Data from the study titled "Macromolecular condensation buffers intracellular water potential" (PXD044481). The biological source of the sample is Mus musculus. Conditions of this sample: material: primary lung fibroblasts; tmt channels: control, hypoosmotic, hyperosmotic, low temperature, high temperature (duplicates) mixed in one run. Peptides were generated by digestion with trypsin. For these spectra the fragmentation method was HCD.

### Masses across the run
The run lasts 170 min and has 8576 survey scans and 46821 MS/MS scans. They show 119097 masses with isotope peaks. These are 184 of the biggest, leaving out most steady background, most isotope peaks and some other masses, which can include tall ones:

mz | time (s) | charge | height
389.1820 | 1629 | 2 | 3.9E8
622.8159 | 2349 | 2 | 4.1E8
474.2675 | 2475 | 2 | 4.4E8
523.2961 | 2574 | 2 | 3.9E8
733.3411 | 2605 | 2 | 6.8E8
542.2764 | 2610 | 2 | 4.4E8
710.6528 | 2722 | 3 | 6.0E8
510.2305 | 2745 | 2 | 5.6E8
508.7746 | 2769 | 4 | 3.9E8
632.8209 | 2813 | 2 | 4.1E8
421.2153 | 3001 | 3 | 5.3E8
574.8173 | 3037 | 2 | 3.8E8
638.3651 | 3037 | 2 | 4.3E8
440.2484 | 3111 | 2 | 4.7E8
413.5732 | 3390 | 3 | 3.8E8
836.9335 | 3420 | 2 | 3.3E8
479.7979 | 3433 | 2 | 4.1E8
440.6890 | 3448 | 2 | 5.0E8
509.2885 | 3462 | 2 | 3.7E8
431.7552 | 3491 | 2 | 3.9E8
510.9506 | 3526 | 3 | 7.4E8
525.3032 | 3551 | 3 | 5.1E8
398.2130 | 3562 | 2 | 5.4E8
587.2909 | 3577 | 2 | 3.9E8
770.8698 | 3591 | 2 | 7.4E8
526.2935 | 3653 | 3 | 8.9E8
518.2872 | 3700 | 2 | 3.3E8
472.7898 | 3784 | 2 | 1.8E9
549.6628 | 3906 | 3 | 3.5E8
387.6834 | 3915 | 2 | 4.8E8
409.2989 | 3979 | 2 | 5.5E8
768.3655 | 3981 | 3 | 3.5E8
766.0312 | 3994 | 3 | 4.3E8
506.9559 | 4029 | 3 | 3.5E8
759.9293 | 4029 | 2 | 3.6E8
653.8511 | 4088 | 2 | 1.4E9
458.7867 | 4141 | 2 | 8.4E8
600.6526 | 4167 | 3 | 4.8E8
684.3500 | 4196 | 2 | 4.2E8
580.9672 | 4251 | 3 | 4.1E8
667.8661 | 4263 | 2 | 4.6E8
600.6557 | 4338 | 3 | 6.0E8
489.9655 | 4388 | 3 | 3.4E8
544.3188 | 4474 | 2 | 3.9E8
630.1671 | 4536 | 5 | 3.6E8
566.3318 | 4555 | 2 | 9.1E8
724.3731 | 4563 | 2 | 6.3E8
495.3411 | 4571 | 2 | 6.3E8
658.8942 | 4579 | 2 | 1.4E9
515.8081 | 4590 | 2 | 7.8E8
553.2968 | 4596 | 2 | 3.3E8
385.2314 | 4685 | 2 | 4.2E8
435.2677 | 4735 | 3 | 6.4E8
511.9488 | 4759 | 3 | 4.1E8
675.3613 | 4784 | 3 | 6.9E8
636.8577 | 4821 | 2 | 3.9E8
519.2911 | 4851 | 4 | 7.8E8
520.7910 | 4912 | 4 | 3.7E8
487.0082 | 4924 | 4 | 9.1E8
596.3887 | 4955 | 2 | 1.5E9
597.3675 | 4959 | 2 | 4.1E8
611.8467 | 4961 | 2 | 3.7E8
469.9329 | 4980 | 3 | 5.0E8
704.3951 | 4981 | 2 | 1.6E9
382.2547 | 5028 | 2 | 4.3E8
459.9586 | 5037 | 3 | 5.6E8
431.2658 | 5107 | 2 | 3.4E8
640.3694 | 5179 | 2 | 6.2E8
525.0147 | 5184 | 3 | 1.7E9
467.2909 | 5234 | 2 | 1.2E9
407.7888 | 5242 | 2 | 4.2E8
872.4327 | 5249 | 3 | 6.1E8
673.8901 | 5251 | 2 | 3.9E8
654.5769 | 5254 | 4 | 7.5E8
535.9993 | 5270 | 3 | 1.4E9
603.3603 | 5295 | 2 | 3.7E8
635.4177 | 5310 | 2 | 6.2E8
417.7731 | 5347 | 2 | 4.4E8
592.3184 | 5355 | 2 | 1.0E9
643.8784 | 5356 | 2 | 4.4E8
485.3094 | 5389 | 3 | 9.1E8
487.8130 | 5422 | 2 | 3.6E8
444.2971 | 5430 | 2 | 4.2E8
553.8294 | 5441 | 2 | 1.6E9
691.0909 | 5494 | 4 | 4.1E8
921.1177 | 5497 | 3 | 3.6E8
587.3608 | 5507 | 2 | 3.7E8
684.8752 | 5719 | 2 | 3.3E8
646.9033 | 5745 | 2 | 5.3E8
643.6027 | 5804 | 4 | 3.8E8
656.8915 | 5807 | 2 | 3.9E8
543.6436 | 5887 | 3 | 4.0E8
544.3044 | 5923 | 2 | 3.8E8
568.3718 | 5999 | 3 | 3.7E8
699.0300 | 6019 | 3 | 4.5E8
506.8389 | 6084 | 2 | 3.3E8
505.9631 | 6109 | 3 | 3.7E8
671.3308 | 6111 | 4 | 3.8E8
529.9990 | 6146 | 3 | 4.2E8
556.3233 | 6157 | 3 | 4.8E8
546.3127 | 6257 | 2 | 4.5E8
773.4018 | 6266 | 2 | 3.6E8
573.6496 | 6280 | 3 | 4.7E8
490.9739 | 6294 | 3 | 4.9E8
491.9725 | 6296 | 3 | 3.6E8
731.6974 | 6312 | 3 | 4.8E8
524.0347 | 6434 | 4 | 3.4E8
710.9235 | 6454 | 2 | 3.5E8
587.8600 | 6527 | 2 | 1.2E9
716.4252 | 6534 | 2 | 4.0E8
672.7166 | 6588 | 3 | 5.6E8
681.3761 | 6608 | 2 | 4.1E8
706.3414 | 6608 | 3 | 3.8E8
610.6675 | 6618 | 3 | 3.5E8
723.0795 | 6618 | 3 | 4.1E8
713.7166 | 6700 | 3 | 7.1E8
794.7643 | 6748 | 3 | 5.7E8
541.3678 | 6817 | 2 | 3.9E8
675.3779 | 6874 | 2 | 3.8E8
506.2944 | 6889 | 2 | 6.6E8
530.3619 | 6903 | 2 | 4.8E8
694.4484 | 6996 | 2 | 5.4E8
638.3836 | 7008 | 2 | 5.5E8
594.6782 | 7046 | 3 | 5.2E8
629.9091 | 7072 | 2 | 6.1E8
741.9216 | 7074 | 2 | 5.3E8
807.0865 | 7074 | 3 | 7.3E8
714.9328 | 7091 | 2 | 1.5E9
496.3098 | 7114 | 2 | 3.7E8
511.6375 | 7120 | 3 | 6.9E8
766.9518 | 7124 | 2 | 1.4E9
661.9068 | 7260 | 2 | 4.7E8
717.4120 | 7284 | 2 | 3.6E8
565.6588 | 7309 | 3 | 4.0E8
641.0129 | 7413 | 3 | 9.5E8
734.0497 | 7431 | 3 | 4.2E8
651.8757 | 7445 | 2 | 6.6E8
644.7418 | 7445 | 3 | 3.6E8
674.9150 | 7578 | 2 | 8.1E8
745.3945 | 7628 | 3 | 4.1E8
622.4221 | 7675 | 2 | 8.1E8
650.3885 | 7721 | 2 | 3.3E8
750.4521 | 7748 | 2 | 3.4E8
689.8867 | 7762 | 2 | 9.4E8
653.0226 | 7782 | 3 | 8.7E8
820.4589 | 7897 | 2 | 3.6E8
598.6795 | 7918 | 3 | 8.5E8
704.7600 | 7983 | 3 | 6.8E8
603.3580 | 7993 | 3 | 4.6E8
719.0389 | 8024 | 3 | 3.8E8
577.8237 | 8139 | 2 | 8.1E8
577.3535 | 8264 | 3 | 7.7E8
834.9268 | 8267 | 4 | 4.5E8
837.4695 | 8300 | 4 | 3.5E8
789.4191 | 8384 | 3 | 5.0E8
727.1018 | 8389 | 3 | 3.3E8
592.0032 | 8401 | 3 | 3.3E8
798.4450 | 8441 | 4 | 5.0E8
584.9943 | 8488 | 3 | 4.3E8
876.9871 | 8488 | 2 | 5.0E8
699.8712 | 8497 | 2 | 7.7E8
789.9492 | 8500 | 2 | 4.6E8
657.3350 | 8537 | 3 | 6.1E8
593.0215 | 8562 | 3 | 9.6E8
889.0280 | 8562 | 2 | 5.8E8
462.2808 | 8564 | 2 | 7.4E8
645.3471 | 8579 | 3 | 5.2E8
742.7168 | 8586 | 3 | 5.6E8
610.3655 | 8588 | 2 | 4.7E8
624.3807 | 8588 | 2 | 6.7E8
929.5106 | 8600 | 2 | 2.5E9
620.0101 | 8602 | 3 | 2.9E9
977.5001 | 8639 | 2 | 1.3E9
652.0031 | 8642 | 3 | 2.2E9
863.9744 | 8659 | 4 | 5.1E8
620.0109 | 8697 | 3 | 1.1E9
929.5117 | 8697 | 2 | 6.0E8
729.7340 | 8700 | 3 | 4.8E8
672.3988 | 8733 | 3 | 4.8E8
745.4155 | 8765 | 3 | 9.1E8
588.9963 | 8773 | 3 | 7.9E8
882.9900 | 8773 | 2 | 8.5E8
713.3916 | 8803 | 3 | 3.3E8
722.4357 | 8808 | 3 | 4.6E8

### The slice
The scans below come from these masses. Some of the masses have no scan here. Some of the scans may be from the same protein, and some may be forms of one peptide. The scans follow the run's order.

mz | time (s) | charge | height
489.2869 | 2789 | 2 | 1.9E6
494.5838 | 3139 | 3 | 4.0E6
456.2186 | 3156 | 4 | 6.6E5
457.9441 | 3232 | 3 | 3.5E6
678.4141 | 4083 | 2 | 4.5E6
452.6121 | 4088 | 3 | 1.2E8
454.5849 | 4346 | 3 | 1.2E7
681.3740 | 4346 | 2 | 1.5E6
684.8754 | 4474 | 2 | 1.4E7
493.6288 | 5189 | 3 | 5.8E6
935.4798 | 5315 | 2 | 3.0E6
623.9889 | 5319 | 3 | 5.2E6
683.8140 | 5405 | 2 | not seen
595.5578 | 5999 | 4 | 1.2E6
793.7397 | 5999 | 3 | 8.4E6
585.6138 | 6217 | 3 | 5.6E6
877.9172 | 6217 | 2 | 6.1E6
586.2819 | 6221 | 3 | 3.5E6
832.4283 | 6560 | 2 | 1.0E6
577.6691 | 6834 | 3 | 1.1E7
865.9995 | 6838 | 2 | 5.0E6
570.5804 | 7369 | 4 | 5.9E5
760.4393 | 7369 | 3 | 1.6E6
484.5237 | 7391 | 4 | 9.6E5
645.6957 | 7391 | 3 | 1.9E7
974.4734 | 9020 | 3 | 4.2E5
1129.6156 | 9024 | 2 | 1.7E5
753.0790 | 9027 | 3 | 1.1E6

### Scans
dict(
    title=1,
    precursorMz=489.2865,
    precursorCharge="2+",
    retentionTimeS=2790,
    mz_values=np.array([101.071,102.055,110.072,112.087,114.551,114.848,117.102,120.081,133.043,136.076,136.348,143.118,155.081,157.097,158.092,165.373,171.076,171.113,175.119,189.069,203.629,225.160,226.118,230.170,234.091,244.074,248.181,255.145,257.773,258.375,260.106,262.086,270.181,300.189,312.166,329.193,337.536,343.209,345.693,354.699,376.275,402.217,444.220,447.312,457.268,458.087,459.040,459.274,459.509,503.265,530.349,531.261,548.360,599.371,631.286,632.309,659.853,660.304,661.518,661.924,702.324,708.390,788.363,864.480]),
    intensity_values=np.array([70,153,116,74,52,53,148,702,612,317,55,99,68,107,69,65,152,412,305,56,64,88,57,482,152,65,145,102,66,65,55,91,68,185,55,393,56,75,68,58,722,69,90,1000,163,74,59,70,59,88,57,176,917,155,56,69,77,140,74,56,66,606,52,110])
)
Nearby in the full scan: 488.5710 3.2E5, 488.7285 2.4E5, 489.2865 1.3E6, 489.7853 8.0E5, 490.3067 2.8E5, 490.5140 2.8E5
Proposed sequence: IGVC[Carbamidomethyl]TAK[TMT6plex]
Est. probability: 0.99
From: CCN family member 2 (Ccn2, P29268)
Peak annotations: C(cam) immonium = 133.04, a2 = 143.12, b2 = 171.11, intact tag = 230.17, b3 = 270.18, y4-H2O²⁺ = 345.69, y4²⁺ = 354.70, y1 = 376.28, y2 = 447.31, a5 = 503.27, y3-H2O = 530.35, b5 = 531.26, y3 = 548.36, y4 = 708.39, y6 = 864.48

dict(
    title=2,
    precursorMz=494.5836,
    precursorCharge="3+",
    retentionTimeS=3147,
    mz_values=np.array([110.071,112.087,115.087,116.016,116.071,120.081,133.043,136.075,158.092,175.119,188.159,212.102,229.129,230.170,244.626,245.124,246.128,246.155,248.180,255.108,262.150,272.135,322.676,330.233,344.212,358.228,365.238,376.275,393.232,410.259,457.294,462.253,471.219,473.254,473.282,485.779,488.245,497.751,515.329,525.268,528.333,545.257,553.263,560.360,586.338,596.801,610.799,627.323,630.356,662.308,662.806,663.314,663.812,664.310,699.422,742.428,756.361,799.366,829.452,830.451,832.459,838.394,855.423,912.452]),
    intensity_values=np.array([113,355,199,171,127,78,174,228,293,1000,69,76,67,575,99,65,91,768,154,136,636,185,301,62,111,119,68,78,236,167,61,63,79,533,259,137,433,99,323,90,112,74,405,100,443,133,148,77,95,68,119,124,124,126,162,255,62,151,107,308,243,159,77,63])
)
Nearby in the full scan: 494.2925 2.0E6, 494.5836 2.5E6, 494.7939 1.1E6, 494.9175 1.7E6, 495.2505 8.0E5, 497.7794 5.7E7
Proposed sequence: [TMT6plex]-YC[Carbamidomethyl]LGDRPESR
Est. probability: 0.99
From: Adamts3 protein (Adamts3, B2RY45)
Peak annotations: R-NH3 immonium = 112.09, C(cam) immonium = 133.04, Y immonium = 136.08, y1-NH3 = 158.09, y1 = 175.12, intact tag = 230.17, y4²⁺ = 244.63, y2-NH3 = 245.12, y2 = 262.15, y5²⁺ = 322.68, a1 = 365.24, b1 = 393.23, y4-NH3 = 471.22, y4 = 488.25, b6²⁺ = 497.75, a2 = 525.27, y9²⁺ = 545.26, b2 = 553.26, b8²⁺ = 610.80, y5-NH3 = 627.32, y7-NH3 = 799.37, b5 = 838.39, y8-NH3 = 912.45

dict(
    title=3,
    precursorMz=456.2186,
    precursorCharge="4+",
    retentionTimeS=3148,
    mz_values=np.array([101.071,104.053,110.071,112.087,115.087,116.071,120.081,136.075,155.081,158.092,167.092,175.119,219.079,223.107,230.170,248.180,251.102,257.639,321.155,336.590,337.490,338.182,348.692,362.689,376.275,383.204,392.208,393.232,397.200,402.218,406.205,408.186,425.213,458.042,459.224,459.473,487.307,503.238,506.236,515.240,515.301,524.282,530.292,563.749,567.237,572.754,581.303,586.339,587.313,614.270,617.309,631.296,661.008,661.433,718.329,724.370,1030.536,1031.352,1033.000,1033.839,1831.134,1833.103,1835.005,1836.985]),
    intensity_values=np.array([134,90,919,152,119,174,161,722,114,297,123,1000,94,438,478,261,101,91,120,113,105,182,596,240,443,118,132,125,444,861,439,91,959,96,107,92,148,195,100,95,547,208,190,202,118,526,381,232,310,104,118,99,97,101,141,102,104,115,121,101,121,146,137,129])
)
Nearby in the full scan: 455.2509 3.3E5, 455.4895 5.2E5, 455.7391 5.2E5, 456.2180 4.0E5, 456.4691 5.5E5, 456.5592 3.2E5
Proposed sequence: [TMT6plex]-YHGHSMSDPGVSYR
Est. probability: 0.99
From: Pyruvate dehydrogenase E1 component subunit alpha, somatic form, mitochondrial (Pdha1, P35486)
Peak annotations: M immonium = 104.05, H immonium = 110.07, R-NH3 immonium = 112.09, Y immonium = 136.08, int. PG = 155.08, y1-NH3 = 158.09, y1 = 175.12, int. SM = 219.08, int. SY-CO = 223.11, intact tag = 230.17, int. SY = 251.10, y2-NH3 = 321.16, y2 = 338.18, b4²⁺ = 362.69, b1 = 393.23, b5²⁺ = 406.21, y3-NH3 = 408.19, y3 = 425.21, y9²⁺ = 506.24, b7²⁺ = 515.24, y4 = 524.28, b2 = 530.29, b8-H2O²⁺ = 563.75, b8²⁺ = 572.75, y5 = 581.30, b3 = 587.31, b4 = 724.37

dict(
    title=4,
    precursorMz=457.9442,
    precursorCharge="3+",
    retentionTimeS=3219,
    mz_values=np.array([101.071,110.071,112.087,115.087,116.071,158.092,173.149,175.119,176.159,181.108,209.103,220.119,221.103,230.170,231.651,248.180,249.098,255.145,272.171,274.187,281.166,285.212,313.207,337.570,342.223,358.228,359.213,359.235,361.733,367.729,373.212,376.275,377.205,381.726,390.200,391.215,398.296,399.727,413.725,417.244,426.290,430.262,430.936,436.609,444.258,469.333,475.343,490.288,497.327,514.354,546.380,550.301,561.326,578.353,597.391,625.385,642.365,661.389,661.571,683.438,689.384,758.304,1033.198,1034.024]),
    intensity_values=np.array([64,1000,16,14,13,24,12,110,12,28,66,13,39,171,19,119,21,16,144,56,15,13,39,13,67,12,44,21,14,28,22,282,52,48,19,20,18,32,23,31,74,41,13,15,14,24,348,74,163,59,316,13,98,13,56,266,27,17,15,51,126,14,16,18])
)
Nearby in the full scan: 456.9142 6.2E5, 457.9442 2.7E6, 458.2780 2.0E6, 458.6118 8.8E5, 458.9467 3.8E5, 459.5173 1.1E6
Proposed sequence: [TMT6plex]-M[Oxidation]LAQHAVK[TMT6plex]
Est. probability: 0.99
From: Dolichyl-diphosphooligosaccharide--protein glycosyltransferase subunit 2 (Rpn2, Q9DBG6)
Peak annotations: Q immonium = 101.07, H immonium = 110.07, int. HA-CO = 181.11, int. HA = 209.10, intact tag = 230.17, y4²⁺ = 342.22, y1 = 376.28, b1 = 377.21, b5²⁺ = 413.73, b2-CH4SO = 426.29, prec-CH4SO³⁺ = 436.61, y2 = 475.34, b2 = 490.29, b3-CH4SO = 497.33, y3 = 546.38, b3 = 561.33, b4-CH4SO = 625.39, a4 = 661.39, y4 = 683.44, b4 = 689.38

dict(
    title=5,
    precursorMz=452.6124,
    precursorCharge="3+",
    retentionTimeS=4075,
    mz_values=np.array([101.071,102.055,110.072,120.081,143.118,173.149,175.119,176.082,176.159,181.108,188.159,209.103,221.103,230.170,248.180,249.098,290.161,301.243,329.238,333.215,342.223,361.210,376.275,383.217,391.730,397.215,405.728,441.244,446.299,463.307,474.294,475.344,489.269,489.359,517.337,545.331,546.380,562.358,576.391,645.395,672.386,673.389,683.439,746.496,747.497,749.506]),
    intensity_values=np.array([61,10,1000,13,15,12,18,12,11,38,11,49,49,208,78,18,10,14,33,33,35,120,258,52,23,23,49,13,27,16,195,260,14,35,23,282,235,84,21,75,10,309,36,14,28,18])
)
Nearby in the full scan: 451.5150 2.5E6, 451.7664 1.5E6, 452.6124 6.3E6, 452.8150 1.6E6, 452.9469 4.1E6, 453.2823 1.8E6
Against scan 4, the neutral mass is about 16.00 Da lighter. Shared peaks include scan 4's y1, y2, y3, y4 and y4²⁺. Moved by the same mass, divided by the ion's charge: scan 4's b1 to 361.21, b2 to 474.29, b3 to 545.33, b4 to 673.39, b5²⁺ to 405.73.
Proposed sequence: [TMT6plex]-MLAQHAVK[TMT6plex]
Est. probability: 0.99
From: Dolichyl-diphosphooligosaccharide--protein glycosyltransferase subunit 2 (Rpn2, Q9DBG6)
Peak annotations: Q immonium = 101.07, H immonium = 110.07, int. HA-CO = 181.11, int. HA = 209.10, intact tag = 230.17, a1 = 333.22, y4²⁺ = 342.22, b1 = 361.21, y1 = 376.28, b5-NH3²⁺ = 397.22, b5²⁺ = 405.73, b6²⁺ = 441.24, a2 = 446.30, b2 = 474.29, y2 = 475.34, a3 = 517.34, b3 = 545.33, y3 = 546.38, a4 = 645.40, b4 = 673.39, y4 = 683.44

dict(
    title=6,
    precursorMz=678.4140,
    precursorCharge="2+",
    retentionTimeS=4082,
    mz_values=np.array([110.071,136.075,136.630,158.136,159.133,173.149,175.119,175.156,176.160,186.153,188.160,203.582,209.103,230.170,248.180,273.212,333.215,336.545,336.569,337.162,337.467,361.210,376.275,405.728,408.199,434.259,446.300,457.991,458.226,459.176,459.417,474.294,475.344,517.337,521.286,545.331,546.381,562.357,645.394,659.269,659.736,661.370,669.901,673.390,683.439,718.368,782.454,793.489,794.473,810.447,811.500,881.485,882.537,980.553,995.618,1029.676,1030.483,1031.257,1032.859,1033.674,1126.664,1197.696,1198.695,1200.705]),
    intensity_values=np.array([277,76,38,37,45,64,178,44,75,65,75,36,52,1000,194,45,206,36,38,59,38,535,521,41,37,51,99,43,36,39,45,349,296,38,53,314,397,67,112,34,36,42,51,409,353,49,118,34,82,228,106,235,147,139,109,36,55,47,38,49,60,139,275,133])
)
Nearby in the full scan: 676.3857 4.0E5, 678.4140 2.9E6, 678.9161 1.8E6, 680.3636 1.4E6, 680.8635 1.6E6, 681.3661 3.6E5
Same neutral mass as scan 5, at another charge and at about the same time. The peaks in common include that scan's b2, b3, b4, b5²⁺, y1, y2, y3 and y4.
Proposed sequence: [TMT6plex]-MLAQHAVK[TMT6plex]
Est. probability: 0.99
From: Dolichyl-diphosphooligosaccharide--protein glycosyltransferase subunit 2 (Rpn2, Q9DBG6)
Peak annotations: H immonium = 110.07, int. HA = 209.10, intact tag = 230.17, a1 = 333.22, int. AQH = 337.16, b1 = 361.21, y1 = 376.28, b5²⁺ = 405.73, int. AQHA = 408.20, a2 = 446.30, b2 = 474.29, y2 = 475.34, a3 = 517.34, b3 = 545.33, y3 = 546.38, a4 = 645.39, prec-NH3²⁺ = 669.90, b4 = 673.39, y4 = 683.44, a5 = 782.45, y5-NH3 = 794.47, b5 = 810.45, y5 = 811.50, b6 = 881.49, y6 = 882.54, b7 = 980.55, y7 = 995.62

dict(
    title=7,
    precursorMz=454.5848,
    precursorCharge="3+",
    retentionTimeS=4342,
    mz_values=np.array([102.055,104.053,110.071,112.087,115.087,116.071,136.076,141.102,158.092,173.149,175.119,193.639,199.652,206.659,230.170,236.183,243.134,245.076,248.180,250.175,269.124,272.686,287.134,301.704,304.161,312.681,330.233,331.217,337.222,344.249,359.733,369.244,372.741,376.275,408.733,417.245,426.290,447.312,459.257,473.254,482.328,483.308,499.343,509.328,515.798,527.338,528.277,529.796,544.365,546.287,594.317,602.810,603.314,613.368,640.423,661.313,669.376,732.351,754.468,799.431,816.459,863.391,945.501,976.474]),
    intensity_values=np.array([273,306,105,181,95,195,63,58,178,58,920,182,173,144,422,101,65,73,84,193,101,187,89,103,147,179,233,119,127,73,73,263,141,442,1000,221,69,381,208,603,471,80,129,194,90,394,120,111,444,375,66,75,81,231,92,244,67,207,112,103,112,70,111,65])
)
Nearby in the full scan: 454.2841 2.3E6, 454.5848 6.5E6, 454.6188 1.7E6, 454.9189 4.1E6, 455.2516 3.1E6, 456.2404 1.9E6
Proposed sequence: [TMT6plex]-RLMADELER
Est. probability: 0.99
From: Protein diaphanous homolog 1 (Diaph1, Q5DTQ4)
Peak annotations: E immonium = 102.06, M immonium = 104.05, R-NH3 immonium = 112.09, y1-NH3 = 158.09, y1 = 175.12, b1²⁺ = 193.64, intact tag = 230.17, int. EL = 243.13, int. DE = 245.08, y2-NH3 = 287.13, y2 = 304.16, b5²⁺ = 408.73, y3 = 417.25, b6²⁺ = 473.25, b2-NH3 = 482.33, y4-H2O = 528.28, b7²⁺ = 529.80, y4 = 546.29, b8²⁺ = 594.32, b3-NH3 = 613.37, y5 = 661.31, y6 = 732.35, b5-NH3 = 799.43, b5 = 816.46, y7 = 863.39, b6 = 945.50, y8 = 976.47

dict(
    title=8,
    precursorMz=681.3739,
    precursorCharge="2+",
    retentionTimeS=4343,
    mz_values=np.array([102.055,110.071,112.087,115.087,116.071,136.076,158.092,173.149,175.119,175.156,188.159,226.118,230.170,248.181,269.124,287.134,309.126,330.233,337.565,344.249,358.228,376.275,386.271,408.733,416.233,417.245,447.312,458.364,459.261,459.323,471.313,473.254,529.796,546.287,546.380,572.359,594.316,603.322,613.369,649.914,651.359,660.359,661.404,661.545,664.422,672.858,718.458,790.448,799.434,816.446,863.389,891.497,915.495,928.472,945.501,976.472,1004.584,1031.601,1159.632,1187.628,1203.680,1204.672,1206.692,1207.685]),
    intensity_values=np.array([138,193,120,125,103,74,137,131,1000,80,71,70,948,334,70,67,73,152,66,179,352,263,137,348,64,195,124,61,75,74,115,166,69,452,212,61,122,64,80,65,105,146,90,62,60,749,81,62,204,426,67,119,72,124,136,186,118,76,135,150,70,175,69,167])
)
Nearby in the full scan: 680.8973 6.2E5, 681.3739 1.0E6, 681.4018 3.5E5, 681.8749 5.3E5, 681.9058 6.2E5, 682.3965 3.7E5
The same neutral mass as scan 7, in a different charge state and at about the same time. The peaks in common include scan 7's b6²⁺, b7²⁺, b8²⁺, y1, y3, y4, y7 and y8.
Proposed sequence: [TMT6plex]-RLMADELER
Est. probability: 0.99
From: Protein diaphanous homolog 1 (Diaph1, Q5DTQ4)
Peak annotations: E immonium = 102.06, R-NH3 immonium = 112.09, y1-NH3 = 158.09, y1 = 175.12, intact tag = 230.17, y2-NH3 = 287.13, b1 = 386.27, b5²⁺ = 408.73, y3 = 417.25, b6²⁺ = 473.25, b7²⁺ = 529.80, y4 = 546.29, b8²⁺ = 594.32, b3-NH3 = 613.37, prec-NH3²⁺ = 672.86, b5-NH3 = 799.43, y7 = 863.39, b6-NH3 = 928.47, b6 = 945.50, y8 = 976.47, a8 = 1159.63, b8 = 1187.63

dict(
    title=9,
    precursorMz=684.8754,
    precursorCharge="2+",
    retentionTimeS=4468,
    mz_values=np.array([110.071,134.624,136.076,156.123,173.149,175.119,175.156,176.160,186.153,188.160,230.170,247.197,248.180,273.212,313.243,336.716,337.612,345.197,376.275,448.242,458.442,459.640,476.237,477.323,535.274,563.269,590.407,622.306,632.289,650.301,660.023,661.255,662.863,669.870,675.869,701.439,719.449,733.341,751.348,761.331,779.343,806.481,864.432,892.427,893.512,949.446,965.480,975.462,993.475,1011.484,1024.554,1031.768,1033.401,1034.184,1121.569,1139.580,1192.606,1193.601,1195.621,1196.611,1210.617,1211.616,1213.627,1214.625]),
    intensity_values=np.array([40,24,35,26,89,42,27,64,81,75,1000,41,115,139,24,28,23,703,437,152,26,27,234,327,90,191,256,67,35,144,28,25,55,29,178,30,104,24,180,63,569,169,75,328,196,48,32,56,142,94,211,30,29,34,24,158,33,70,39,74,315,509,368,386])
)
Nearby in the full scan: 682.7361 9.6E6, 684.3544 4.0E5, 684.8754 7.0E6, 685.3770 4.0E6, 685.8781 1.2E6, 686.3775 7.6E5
Proposed sequence: [TMT6plex]-DMSSELTK[TMT6plex]
Est. probability: 0.99
From: Engulfment and cell motility protein 2 (Elmo2, Q8BHL5)
Peak annotations: intact tag = 230.17, b1 = 345.20, y1 = 376.28, a2 = 448.24, b2 = 476.24, y2 = 477.32, a3 = 535.27, b3 = 563.27, y3 = 590.41, a4 = 622.31, b4-H2O = 632.29, b4 = 650.30, prec-H2O²⁺ = 675.87, y4-H2O = 701.44, y4 = 719.45, a5 = 751.35, b5-H2O = 761.33, b5 = 779.34, y5 = 806.48, a6 = 864.43, b6 = 892.43, y6 = 893.51, a7 = 965.48, b7-H2O = 975.46, b7 = 993.48, y7 = 1024.55

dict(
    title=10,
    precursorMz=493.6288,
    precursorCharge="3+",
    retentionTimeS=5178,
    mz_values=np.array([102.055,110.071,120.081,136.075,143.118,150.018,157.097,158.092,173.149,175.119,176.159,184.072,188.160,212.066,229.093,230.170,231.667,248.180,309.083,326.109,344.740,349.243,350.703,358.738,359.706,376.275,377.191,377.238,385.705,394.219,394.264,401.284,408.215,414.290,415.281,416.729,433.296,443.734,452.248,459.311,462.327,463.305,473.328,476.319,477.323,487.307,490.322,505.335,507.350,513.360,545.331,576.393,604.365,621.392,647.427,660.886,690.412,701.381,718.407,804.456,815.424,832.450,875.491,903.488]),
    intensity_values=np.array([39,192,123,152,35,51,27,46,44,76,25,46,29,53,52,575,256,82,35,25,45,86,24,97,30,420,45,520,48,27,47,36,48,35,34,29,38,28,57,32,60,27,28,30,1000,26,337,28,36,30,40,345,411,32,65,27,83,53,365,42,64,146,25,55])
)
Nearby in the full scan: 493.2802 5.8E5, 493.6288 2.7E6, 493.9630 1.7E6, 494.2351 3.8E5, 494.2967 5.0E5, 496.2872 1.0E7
Proposed sequence: [TMT6plex]-FINNNAVTK[TMT6plex]
Est. probability: 0.99
From: Cullin-1 (Cul1, Q9WTX6)
Peak annotations: F immonium = 120.08, int. NN = 229.09, intact tag = 230.17, a1 = 349.24, y1 = 376.28, b1 = 377.24, y2-H2O = 459.31, a2 = 462.33, y2 = 477.32, b2 = 490.32, y3 = 576.39, b3 = 604.37, y4 = 647.43, a4 = 690.41, b4-NH3 = 701.38, b4 = 718.41, a5 = 804.46, b5-NH3 = 815.42, b5 = 832.45, a6 = 875.49, b6 = 903.49

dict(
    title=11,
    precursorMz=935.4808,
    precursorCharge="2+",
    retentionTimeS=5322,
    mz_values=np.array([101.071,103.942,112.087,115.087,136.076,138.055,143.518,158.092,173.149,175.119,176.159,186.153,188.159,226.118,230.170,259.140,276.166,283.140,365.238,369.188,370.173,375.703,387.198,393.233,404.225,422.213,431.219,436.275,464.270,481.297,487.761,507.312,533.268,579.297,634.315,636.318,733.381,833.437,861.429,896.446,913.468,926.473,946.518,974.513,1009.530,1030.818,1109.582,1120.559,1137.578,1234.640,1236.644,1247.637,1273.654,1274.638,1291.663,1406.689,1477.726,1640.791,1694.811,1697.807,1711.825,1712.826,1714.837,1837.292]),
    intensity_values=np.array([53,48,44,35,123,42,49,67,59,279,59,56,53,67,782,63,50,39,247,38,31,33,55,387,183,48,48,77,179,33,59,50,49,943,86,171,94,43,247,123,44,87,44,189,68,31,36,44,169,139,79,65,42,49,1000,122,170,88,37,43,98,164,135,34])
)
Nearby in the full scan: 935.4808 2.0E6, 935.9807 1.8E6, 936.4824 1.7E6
Proposed sequence: [TMT6plex]-YADGPQLYVTEQTR
Est. probability: 0.99
From: Engulfment and cell motility protein 2 (Elmo2, Q8BHL5)
Peak annotations: Q immonium = 101.07, R-NH3 immonium = 112.09, Y immonium = 136.08, y1-NH3 = 158.09, y1 = 175.12, int. PQ = 226.12, intact tag = 230.17, y2-NH3 = 259.14, y2 = 276.17, int. GPQ = 283.14, a1 = 365.24, y3-NH3 = 387.20, b1 = 393.23, y3 = 404.23, a2 = 436.28, b2 = 464.27, y4 = 533.27, b3 = 579.30, y5 = 634.32, b4 = 636.32, a6 = 833.44, b6 = 861.43, y7 = 896.45, prec-H2O²⁺ = 926.47, a7 = 946.52, b7 = 974.51, y8 = 1009.53, a8 = 1109.58, b8-NH3 = 1120.56, b8 = 1137.58, y10 = 1234.64, b9 = 1236.64, y11-H2O = 1273.65, y11-NH3 = 1274.64, y11 = 1291.66, y12 = 1406.69, y13 = 1477.73

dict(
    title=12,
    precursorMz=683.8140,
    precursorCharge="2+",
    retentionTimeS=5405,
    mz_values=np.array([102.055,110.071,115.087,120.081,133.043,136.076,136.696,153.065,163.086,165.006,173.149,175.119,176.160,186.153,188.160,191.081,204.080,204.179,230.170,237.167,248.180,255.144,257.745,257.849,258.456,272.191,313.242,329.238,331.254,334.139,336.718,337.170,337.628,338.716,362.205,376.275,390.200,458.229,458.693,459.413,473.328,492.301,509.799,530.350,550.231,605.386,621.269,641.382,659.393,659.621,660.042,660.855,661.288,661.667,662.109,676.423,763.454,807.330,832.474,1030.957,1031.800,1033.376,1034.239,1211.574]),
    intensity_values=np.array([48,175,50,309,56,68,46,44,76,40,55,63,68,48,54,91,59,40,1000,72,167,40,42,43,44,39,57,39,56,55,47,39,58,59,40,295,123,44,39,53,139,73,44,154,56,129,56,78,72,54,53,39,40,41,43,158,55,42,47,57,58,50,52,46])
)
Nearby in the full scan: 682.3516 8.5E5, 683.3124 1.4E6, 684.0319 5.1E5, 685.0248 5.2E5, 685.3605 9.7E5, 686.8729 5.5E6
Proposed sequence: not identified

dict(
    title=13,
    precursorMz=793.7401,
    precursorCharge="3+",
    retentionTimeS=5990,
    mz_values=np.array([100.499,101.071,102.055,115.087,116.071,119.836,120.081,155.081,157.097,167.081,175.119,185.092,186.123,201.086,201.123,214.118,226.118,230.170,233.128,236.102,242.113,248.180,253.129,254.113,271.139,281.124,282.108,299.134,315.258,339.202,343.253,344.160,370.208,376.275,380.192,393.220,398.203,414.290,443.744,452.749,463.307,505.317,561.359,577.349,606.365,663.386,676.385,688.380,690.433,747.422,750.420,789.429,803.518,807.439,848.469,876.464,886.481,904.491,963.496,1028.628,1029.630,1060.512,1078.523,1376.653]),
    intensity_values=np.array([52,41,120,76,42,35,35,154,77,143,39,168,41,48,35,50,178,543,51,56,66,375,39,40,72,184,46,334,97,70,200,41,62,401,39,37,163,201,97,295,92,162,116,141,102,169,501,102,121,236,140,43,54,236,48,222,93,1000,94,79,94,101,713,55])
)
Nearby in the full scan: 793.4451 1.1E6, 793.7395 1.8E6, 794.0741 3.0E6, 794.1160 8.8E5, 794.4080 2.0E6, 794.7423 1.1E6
Proposed sequence: [TMT6plex]-IAFDAESDPSNVPGSGTEK[TMT6plex]
Est. probability: 0.99
From: Engulfment and cell motility protein 2 (Elmo2, Q8BHL5)
Peak annotations: E immonium = 102.06, F immonium = 120.08, int. PG = 155.08, int. PS-CO = 157.10, int. PS-H2O = 167.08, int. PS = 185.09, int. NV-CO = 186.12, int. AE = 201.09, int. NV = 214.12, intact tag = 230.17, int. PGS = 242.11, int. PSN-H2O = 281.12, int. PSN = 299.13, a1 = 315.26, b1 = 343.25, y1 = 376.28, int. PSNV = 398.20, b2 = 414.29, y7-H2O²⁺ = 443.74, y7²⁺ = 452.75, y2 = 505.32, b3 = 561.36, y3 = 606.37, y4 = 663.39, b4 = 676.39, b5 = 747.42, y5 = 750.42, y6-H2O = 789.43, y6 = 807.44, a6 = 848.47, b6 = 876.46, y7-H2O = 886.48, y7 = 904.49, b7 = 963.50, b8-H2O = 1060.51, b8 = 1078.52, b11 = 1376.65

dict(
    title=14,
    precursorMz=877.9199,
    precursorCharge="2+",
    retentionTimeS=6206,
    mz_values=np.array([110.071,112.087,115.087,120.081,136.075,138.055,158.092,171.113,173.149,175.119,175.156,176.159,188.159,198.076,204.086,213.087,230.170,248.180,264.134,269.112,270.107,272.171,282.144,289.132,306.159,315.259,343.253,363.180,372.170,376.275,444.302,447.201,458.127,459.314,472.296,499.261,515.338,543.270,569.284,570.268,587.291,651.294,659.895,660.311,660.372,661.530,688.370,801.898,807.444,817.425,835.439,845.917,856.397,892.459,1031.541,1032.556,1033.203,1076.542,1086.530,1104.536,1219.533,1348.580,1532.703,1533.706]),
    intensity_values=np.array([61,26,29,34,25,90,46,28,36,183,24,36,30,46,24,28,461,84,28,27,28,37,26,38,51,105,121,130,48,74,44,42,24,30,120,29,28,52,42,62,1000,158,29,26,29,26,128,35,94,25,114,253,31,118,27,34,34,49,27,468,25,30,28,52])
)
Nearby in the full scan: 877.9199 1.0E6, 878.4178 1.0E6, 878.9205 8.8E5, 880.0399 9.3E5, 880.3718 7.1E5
Proposed sequence: [TMT6plex]-LEDTFGPDPTM[Oxidation]MR
Est. probability: 0.98
From: CCN family member 2 (Ccn2, P29268)
Peak annotations: R-NH3 immonium = 112.09, F immonium = 120.08, y1-NH3 = 158.09, y1 = 175.12, intact tag = 230.17, int. GPD = 270.11, y2-NH3 = 289.13, y2 = 306.16, a1 = 315.26, b1 = 343.25, a2 = 444.30, b2 = 472.30, y5-CH4SO = 587.29, y5 = 651.29, a4 = 660.37, b4 = 688.37, a5 = 807.44, b5-H2O = 817.43, b5 = 835.44, prec-CH4SO²⁺ = 845.92, y8-CH4SO = 856.40, b6 = 892.46, a8 = 1076.54, b8-H2O = 1086.53, b8 = 1104.54, y11-CH4SO = 1219.53, y12-CH4SO = 1348.58

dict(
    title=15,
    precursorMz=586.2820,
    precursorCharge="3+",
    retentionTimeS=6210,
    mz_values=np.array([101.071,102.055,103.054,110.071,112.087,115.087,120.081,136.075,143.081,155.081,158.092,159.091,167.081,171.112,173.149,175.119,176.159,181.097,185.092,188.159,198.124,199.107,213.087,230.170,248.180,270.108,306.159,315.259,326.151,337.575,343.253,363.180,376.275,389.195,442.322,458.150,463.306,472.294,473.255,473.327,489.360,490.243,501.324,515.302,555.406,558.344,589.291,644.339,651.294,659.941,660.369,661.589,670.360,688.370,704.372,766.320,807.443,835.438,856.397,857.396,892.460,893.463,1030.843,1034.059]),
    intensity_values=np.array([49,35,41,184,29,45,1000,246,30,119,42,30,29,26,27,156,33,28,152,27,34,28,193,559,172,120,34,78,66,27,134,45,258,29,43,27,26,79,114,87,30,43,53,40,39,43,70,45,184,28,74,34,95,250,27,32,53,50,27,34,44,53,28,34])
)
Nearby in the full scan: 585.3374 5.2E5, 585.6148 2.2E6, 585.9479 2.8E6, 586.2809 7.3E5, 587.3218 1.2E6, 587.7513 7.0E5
Proposed sequence: [TMT6plex]-LEDTFGPDPTM[Oxidation]MR at M+2
Est. probability: 0.75
Could also be: [TMT6plex]-LEDTFGPDP[Oxidation]TMMR at M+2 (0.15); [TMT6plex]-LEDTFGPDPTMM[Oxidation]R at M+2 (0.05)
From: CCN family member 2 (Ccn2, P29268)
Peak annotations for the first candidate: E immonium = 102.06, R-NH3 immonium = 112.09, F immonium = 120.08, y1-NH3 = 158.09, y1 = 175.12, intact tag = 230.17, int. GPD = 270.11, y2 = 306.16, a1 = 315.26, y5²⁺ = 326.15, b1 = 343.25, y3-CH4SO = 389.20, b2 = 472.29, y4-CH4SO = 490.24, y5 = 651.29, b4-H2O = 670.36, b4 = 688.37, y6 = 766.32, a5 = 807.44, b5 = 835.44, y8-CH4SO = 856.40, y8-CH4SO M+1 = 857.40, b6 = 892.46, b6 M+1 = 893.46

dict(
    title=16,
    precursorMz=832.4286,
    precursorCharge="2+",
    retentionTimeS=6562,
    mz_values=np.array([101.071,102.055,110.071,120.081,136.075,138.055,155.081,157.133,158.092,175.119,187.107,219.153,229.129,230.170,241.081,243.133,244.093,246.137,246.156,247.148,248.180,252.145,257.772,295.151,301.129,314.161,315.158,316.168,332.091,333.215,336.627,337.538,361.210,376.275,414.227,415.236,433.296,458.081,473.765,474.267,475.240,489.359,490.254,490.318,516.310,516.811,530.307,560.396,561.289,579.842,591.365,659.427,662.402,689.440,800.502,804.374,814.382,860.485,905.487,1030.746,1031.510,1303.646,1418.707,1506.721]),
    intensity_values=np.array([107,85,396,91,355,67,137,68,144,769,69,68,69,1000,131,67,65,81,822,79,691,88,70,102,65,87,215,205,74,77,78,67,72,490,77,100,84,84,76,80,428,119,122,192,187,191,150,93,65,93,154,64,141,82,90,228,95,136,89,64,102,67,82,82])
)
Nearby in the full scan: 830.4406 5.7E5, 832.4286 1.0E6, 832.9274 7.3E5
Proposed sequence: [TMT6plex]-MEAQDLSSVIDAR
Est. probability: 0.99
From: U3 small nucleolar RNA-associated protein 25 homolog (Utp25, Q8BTT6)
Peak annotations: Q immonium = 101.07, E immonium = 102.06, y1-NH3 = 158.09, y1 = 175.12, y2-NH3 = 229.13, intact tag = 230.17, y2 = 246.16, a1 = 333.22, b1 = 361.21, y4 = 474.27, b2 = 490.25, b3 = 561.29, b5 = 804.37, y8 = 860.49, y12 = 1303.65, b11 = 1418.71

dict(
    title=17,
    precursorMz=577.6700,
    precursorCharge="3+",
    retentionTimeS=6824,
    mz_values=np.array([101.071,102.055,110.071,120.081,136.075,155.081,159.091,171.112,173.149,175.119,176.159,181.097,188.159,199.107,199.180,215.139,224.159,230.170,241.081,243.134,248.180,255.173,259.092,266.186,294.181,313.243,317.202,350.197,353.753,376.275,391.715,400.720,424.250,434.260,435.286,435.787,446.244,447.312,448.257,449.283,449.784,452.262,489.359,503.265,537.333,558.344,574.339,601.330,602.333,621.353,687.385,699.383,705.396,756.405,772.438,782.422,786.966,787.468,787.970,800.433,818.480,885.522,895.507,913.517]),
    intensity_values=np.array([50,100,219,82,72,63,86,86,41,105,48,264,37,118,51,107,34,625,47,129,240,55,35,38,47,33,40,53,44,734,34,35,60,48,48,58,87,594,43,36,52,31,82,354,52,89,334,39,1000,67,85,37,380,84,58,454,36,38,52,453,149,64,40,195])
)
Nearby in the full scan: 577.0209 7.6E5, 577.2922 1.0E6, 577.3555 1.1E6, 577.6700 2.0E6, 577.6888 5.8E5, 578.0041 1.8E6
Proposed sequence: [TMT6plex]-SEGVPTILEEAK[TMT6plex]
Est. probability: 0.99
From: Protein diaphanous homolog 1 (Diaph1, Q5DTQ4)
Peak annotations: E immonium = 102.06, int. PT-CO = 171.11, int. PT-H2O = 181.10, int. PT = 199.11, int. TI = 215.14, y2²⁺ = 224.16, intact tag = 230.17, int. EE-H2O = 241.08, int. LE = 243.13, int. EE = 259.09, b1 = 317.20, y1 = 376.28, b2 = 446.24, y2 = 447.31, b3 = 503.27, y3-H2O = 558.34, a4 = 574.34, b4 = 602.33, y4-H2O = 687.39, b5 = 699.38, y4 = 705.40, a6 = 772.44, b6-H2O = 782.42, b6 = 800.43, y5 = 818.48, a7 = 885.52, b7-H2O = 895.51, b7 = 913.52

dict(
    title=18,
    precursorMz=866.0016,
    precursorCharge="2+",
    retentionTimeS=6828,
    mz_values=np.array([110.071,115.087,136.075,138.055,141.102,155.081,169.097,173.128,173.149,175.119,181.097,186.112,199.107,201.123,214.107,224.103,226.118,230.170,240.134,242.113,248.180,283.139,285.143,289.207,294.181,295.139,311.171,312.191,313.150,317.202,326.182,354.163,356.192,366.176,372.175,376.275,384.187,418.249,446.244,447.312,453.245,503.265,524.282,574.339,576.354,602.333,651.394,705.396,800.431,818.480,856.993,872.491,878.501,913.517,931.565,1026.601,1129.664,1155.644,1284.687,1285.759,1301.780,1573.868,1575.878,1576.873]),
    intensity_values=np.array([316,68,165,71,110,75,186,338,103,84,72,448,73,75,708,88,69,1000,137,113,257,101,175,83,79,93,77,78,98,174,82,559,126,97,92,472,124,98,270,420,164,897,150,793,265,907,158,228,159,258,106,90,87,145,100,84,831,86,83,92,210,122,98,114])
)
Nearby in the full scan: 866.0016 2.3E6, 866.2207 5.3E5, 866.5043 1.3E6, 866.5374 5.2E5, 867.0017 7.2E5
Same neutral mass as scan 17, in a different charge state and at about the same time. The peaks in common include scan 17's b3, b4, b6, b7, y1, y2, y4 and y5.
Proposed sequence: [TMT6plex]-SEGVPTILEEAK[TMT6plex]
Est. probability: 0.99
From: Protein diaphanous homolog 1 (Diaph1, Q5DTQ4)
Peak annotations: int. PT-H2O = 181.10, int. PT = 199.11, intact tag = 230.17, a1 = 289.21, int. PTI-H2O = 294.18, int. PTI = 312.19, b1 = 317.20, int. LEE-H2O = 354.16, int. LEE = 372.18, y1 = 376.28, a2 = 418.25, b2 = 446.24, y2 = 447.31, b3 = 503.27, a4 = 574.34, y3 = 576.35, b4 = 602.33, y4 = 705.40, b6 = 800.43, y5 = 818.48, prec-H2O²⁺ = 856.99, b7 = 913.52, y6 = 931.57, b8 = 1026.60, y8 = 1129.66, b9 = 1155.64, b10 = 1284.69, y10 = 1285.76

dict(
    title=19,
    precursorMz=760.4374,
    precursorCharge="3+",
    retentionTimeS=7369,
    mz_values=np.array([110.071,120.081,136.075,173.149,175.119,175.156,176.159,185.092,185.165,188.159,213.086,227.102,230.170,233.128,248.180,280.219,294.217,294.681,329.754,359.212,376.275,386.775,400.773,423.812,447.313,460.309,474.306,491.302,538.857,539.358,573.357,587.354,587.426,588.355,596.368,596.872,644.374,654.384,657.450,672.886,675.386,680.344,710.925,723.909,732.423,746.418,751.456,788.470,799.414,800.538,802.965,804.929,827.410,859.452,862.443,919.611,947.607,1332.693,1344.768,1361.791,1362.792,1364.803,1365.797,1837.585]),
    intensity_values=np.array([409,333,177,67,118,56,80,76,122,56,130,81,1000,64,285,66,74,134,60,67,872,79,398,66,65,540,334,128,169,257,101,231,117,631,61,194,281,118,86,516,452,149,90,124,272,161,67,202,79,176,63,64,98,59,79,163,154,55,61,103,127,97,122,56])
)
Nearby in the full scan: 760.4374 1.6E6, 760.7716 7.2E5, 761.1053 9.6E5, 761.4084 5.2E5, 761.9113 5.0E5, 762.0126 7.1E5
Proposed sequence: [TMT6plex]-K[TMT6plex]VNFPENGFLSPDK[TMT6plex]
Est. probability: 0.99
From: DnaJ homolog subfamily A member 1 (Dnaja1, P63037)
Peak annotations: F immonium = 120.08, int. SP = 185.09, int. PD = 213.09, int. PE = 227.10, intact tag = 230.17, b1²⁺ = 294.22, y3²⁺ = 294.68, y1 = 376.28, b3²⁺ = 400.77, b4²⁺ = 474.31, y2 = 491.30, b6²⁺ = 587.35, b1 = 587.43, y3 = 588.36, b7²⁺ = 644.37, b8²⁺ = 672.89, y4 = 675.39, b9²⁺ = 746.42, y5 = 788.47, b3 = 800.54, b10²⁺ = 802.97, a4 = 919.61, b4 = 947.61, y10 = 1332.69, b8 = 1344.77

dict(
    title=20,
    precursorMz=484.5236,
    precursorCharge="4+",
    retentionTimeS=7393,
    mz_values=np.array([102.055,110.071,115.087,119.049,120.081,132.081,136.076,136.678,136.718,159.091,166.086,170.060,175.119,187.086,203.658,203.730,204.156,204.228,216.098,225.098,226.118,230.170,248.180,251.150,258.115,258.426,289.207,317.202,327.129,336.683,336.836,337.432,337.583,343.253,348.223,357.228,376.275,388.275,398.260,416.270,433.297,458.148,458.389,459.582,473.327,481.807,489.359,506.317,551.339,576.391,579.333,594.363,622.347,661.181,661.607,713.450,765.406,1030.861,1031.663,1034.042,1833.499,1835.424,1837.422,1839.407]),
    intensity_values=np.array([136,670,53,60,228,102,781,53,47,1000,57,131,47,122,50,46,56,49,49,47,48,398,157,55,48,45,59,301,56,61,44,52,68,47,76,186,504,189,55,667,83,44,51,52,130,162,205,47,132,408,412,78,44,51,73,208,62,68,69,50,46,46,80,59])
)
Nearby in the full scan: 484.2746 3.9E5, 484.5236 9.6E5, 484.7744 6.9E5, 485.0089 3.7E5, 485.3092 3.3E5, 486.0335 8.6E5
Proposed sequence: [TMT6plex]-SVYWENTLHSLK[TMT6plex]
Est. probability: 0.99
From: Nuclear pore complex protein Nup107 (Nup107, Q8BH74)
Peak annotations: E immonium = 102.06, H immonium = 110.07, Y immonium = 136.08, W immonium = 159.09, int. NT = 216.10, int. HS = 225.10, intact tag = 230.17, int. LH = 251.15, a1 = 289.21, b1 = 317.20, y4-H2O²⁺ = 348.22, y4²⁺ = 357.23, y1 = 376.28, a2 = 388.28, b2-H2O = 398.26, b2 = 416.27, y2 = 489.36, a3 = 551.34, y3 = 576.39, b3 = 579.33, y4 = 713.45, b4 = 765.41

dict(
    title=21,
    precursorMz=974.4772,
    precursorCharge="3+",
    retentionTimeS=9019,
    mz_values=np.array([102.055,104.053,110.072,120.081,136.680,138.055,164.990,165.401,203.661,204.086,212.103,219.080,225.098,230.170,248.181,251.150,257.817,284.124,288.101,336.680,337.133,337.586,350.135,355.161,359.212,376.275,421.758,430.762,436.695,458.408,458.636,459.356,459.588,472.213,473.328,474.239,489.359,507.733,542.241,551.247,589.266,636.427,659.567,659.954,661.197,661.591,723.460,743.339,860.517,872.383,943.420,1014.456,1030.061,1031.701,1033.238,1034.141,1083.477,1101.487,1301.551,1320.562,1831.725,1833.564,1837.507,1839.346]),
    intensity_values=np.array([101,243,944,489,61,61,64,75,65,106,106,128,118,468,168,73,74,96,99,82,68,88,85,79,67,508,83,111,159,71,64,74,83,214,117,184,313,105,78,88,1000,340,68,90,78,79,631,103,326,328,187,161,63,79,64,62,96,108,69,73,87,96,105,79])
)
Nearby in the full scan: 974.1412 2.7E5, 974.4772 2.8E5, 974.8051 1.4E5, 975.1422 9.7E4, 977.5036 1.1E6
Proposed sequence: [TMT6plex]-EDDPGEAASMSMFSDFLHSFLK[TMT6plex] at M+2
Est. probability: 0.90
From: Nuclear pore complex protein Nup107 (Nup107, Q8BH74)
Peak annotations: E immonium = 102.06, M immonium = 104.05, H immonium = 110.07, F immonium = 120.08, int. SM = 219.08, int. HS = 225.10, intact tag = 230.17, int. LH = 251.15, int. PGE = 284.12, int. FSD = 350.14, int. PGEA = 355.16, b1 = 359.21, y1 = 376.28, y5-H2O²⁺ = 421.76, y5²⁺ = 430.76, b2 = 474.24, y2 = 489.36, b3 = 589.27, y3 = 636.43, y4 = 723.46, b5 = 743.34, y5 = 860.52, b6 = 872.38, b7 = 943.42, b8 = 1014.46, b9-H2O = 1083.48, b9 = 1101.49, b11-H2O = 1301.55

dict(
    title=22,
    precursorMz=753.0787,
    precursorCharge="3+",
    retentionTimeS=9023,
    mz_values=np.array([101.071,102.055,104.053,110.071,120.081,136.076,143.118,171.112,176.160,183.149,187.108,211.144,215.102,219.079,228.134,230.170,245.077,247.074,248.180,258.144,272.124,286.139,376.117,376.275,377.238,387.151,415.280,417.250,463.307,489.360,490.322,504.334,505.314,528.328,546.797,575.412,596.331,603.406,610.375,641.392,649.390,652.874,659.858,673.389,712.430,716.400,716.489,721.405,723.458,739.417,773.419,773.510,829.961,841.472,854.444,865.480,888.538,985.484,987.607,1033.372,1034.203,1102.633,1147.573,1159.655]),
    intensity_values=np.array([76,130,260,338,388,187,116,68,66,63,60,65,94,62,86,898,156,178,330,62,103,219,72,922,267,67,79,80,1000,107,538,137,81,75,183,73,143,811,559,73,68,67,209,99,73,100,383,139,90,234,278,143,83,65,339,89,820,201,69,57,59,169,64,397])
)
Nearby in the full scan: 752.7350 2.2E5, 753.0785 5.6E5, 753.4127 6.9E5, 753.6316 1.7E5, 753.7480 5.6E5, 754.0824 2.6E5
Proposed sequence: [TMT6plex]-FLILGDVDGLMDEFSK[TMT6plex]
Est. probability: 0.99
From: Nuclear pore complex protein Nup107 (Nup107, Q8BH74)
Peak annotations: E immonium = 102.06, M immonium = 104.05, F immonium = 120.08, int. LG-CO = 143.12, int. LG = 171.11, int. DV-CO = 187.11, int. DV = 215.10, int. MD-CO = 219.08, intact tag = 230.17, int. DE = 245.08, int. MD = 247.07, int. GDV = 272.12, int. LGD = 286.14, int. MDE = 376.12, y1 = 376.28, b1 = 377.24, int. GDVD = 387.15, y2 = 463.31, b2 = 490.32, a3 = 575.41, b3 = 603.41, y3 = 610.38, b4 = 716.49, y4-H2O = 721.41, y4 = 739.42, b5 = 773.51, y5 = 854.44, b6 = 888.54, y6 = 985.48, b7 = 987.61, b8 = 1102.63, b9 = 1159.66

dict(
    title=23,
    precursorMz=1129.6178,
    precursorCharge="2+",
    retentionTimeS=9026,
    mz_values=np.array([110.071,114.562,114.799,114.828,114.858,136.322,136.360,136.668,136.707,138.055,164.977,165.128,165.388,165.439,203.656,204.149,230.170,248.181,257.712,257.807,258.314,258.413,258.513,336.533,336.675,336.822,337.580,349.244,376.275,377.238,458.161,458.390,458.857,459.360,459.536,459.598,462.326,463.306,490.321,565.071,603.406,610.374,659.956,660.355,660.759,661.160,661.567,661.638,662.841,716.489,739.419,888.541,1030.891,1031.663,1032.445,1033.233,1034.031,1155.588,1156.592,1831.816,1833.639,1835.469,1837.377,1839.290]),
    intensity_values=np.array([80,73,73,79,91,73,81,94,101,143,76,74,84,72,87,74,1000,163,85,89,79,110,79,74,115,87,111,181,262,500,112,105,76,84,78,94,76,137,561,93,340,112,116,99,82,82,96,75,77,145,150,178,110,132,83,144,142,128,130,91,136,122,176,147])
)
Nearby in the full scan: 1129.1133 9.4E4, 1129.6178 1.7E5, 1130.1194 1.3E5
Proposed sequence: [TMT6plex]-FLILGDVDGLMDEFSK[TMT6plex] at M+1
Est. probability: 0.99
From: Nuclear pore complex protein Nup107 (Nup107, Q8BH74)
Peak annotations: intact tag = 230.17, a1 = 349.24, y1 = 376.28, b1 = 377.24, a2 = 462.33, y2 = 463.31, b2 = 490.32, b3 = 603.41, y3 = 610.37, b4 = 716.49, y4 = 739.42, b6 = 888.54, y8 = 1155.59, y8 M+1 = 1156.59

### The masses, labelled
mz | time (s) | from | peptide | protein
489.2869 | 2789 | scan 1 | IGVC[Carbamidomethyl]TAK[TMT6plex] | Ccn2
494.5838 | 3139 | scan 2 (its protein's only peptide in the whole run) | [TMT6plex]-YC[Carbamidomethyl]LGDRPESR | Adamts3 (rests on one peptide)
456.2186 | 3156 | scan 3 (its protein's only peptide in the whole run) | [TMT6plex]-YHGHSMSDPGVSYR | Pdha1 (rests on one peptide)
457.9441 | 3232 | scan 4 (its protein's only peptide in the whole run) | [TMT6plex]-M[Oxidation]LAQHAVK[TMT6plex] | Rpn2 (rests on one peptide)
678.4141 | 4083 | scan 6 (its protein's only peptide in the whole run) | [TMT6plex]-MLAQHAVK[TMT6plex] | Rpn2 (rests on one peptide)
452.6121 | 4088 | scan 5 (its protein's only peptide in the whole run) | [TMT6plex]-MLAQHAVK[TMT6plex] | Rpn2 (rests on one peptide)
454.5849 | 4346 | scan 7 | [TMT6plex]-RLMADELER | Diaph1
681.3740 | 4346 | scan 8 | [TMT6plex]-RLMADELER | Diaph1
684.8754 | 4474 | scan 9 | [TMT6plex]-DMSSELTK[TMT6plex] | Elmo2
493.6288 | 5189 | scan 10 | [TMT6plex]-FINNNAVTK[TMT6plex] | Cul1
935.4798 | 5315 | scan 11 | [TMT6plex]-YADGPQLYVTEQTR | Elmo2
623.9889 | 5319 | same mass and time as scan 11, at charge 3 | [TMT6plex]-YADGPQLYVTEQTR | Elmo2
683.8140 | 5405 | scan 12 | unlabelled | -
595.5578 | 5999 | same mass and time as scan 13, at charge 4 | [TMT6plex]-IAFDAESDPSNVPGSGTEK[TMT6plex] | Elmo2
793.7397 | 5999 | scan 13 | [TMT6plex]-IAFDAESDPSNVPGSGTEK[TMT6plex] | Elmo2
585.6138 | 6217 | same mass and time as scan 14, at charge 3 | [TMT6plex]-LEDTFGPDPTM[Oxidation]MR | Ccn2
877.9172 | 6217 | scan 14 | [TMT6plex]-LEDTFGPDPTM[Oxidation]MR | Ccn2
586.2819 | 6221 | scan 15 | [TMT6plex]-LEDTFGPDPTM[Oxidation]MR at M+2 (site uncertain) | Ccn2
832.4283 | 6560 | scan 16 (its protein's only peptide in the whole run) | [TMT6plex]-MEAQDLSSVIDAR | Utp25 (rests on one peptide)
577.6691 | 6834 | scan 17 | [TMT6plex]-SEGVPTILEEAK[TMT6plex] | Diaph1
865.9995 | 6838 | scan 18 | [TMT6plex]-SEGVPTILEEAK[TMT6plex] | Diaph1
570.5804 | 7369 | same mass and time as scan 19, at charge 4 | [TMT6plex]-K[TMT6plex]VNFPENGFLSPDK[TMT6plex] | Dnaja1
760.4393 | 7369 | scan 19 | [TMT6plex]-K[TMT6plex]VNFPENGFLSPDK[TMT6plex] | Dnaja1
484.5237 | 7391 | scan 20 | [TMT6plex]-SVYWENTLHSLK[TMT6plex] | Nup107
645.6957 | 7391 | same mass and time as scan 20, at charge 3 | [TMT6plex]-SVYWENTLHSLK[TMT6plex] | Nup107
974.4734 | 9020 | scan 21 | [TMT6plex]-EDDPGEAASMSMFSDFLHSFLK[TMT6plex] at M+2 | Nup107
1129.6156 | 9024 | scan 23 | [TMT6plex]-FLILGDVDGLMDEFSK[TMT6plex] at M+1 | Nup107
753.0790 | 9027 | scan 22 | [TMT6plex]-FLILGDVDGLMDEFSK[TMT6plex] | Nup107

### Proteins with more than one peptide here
- Scans 1, 14 and 15: 2 peptides of CCN family member 2 (Ccn2, P29268). These scans cover residues 91-97 and 183-195 of its 348 residues.
- Scans 7, 8, 17 and 18: 2 peptides of Protein diaphanous homolog 1 (Diaph1, Q5DTQ4). These scans cover residues 64-72 and 1267-1278 of its 1285 residues.
- Scans 9, 11 and 13: 3 peptides of Engulfment and cell motility protein 2 (Elmo2, Q8BHL5). These scans cover residues 53-66, 334-352 and 681-688 of its 732 residues.
- Scans 20, 21, 22 and 23: 3 peptides of Nuclear pore complex protein Nup107 (Nup107, Q8BH74). These scans cover residues 144-165, 295-306 and 519-534 of its 926 residues.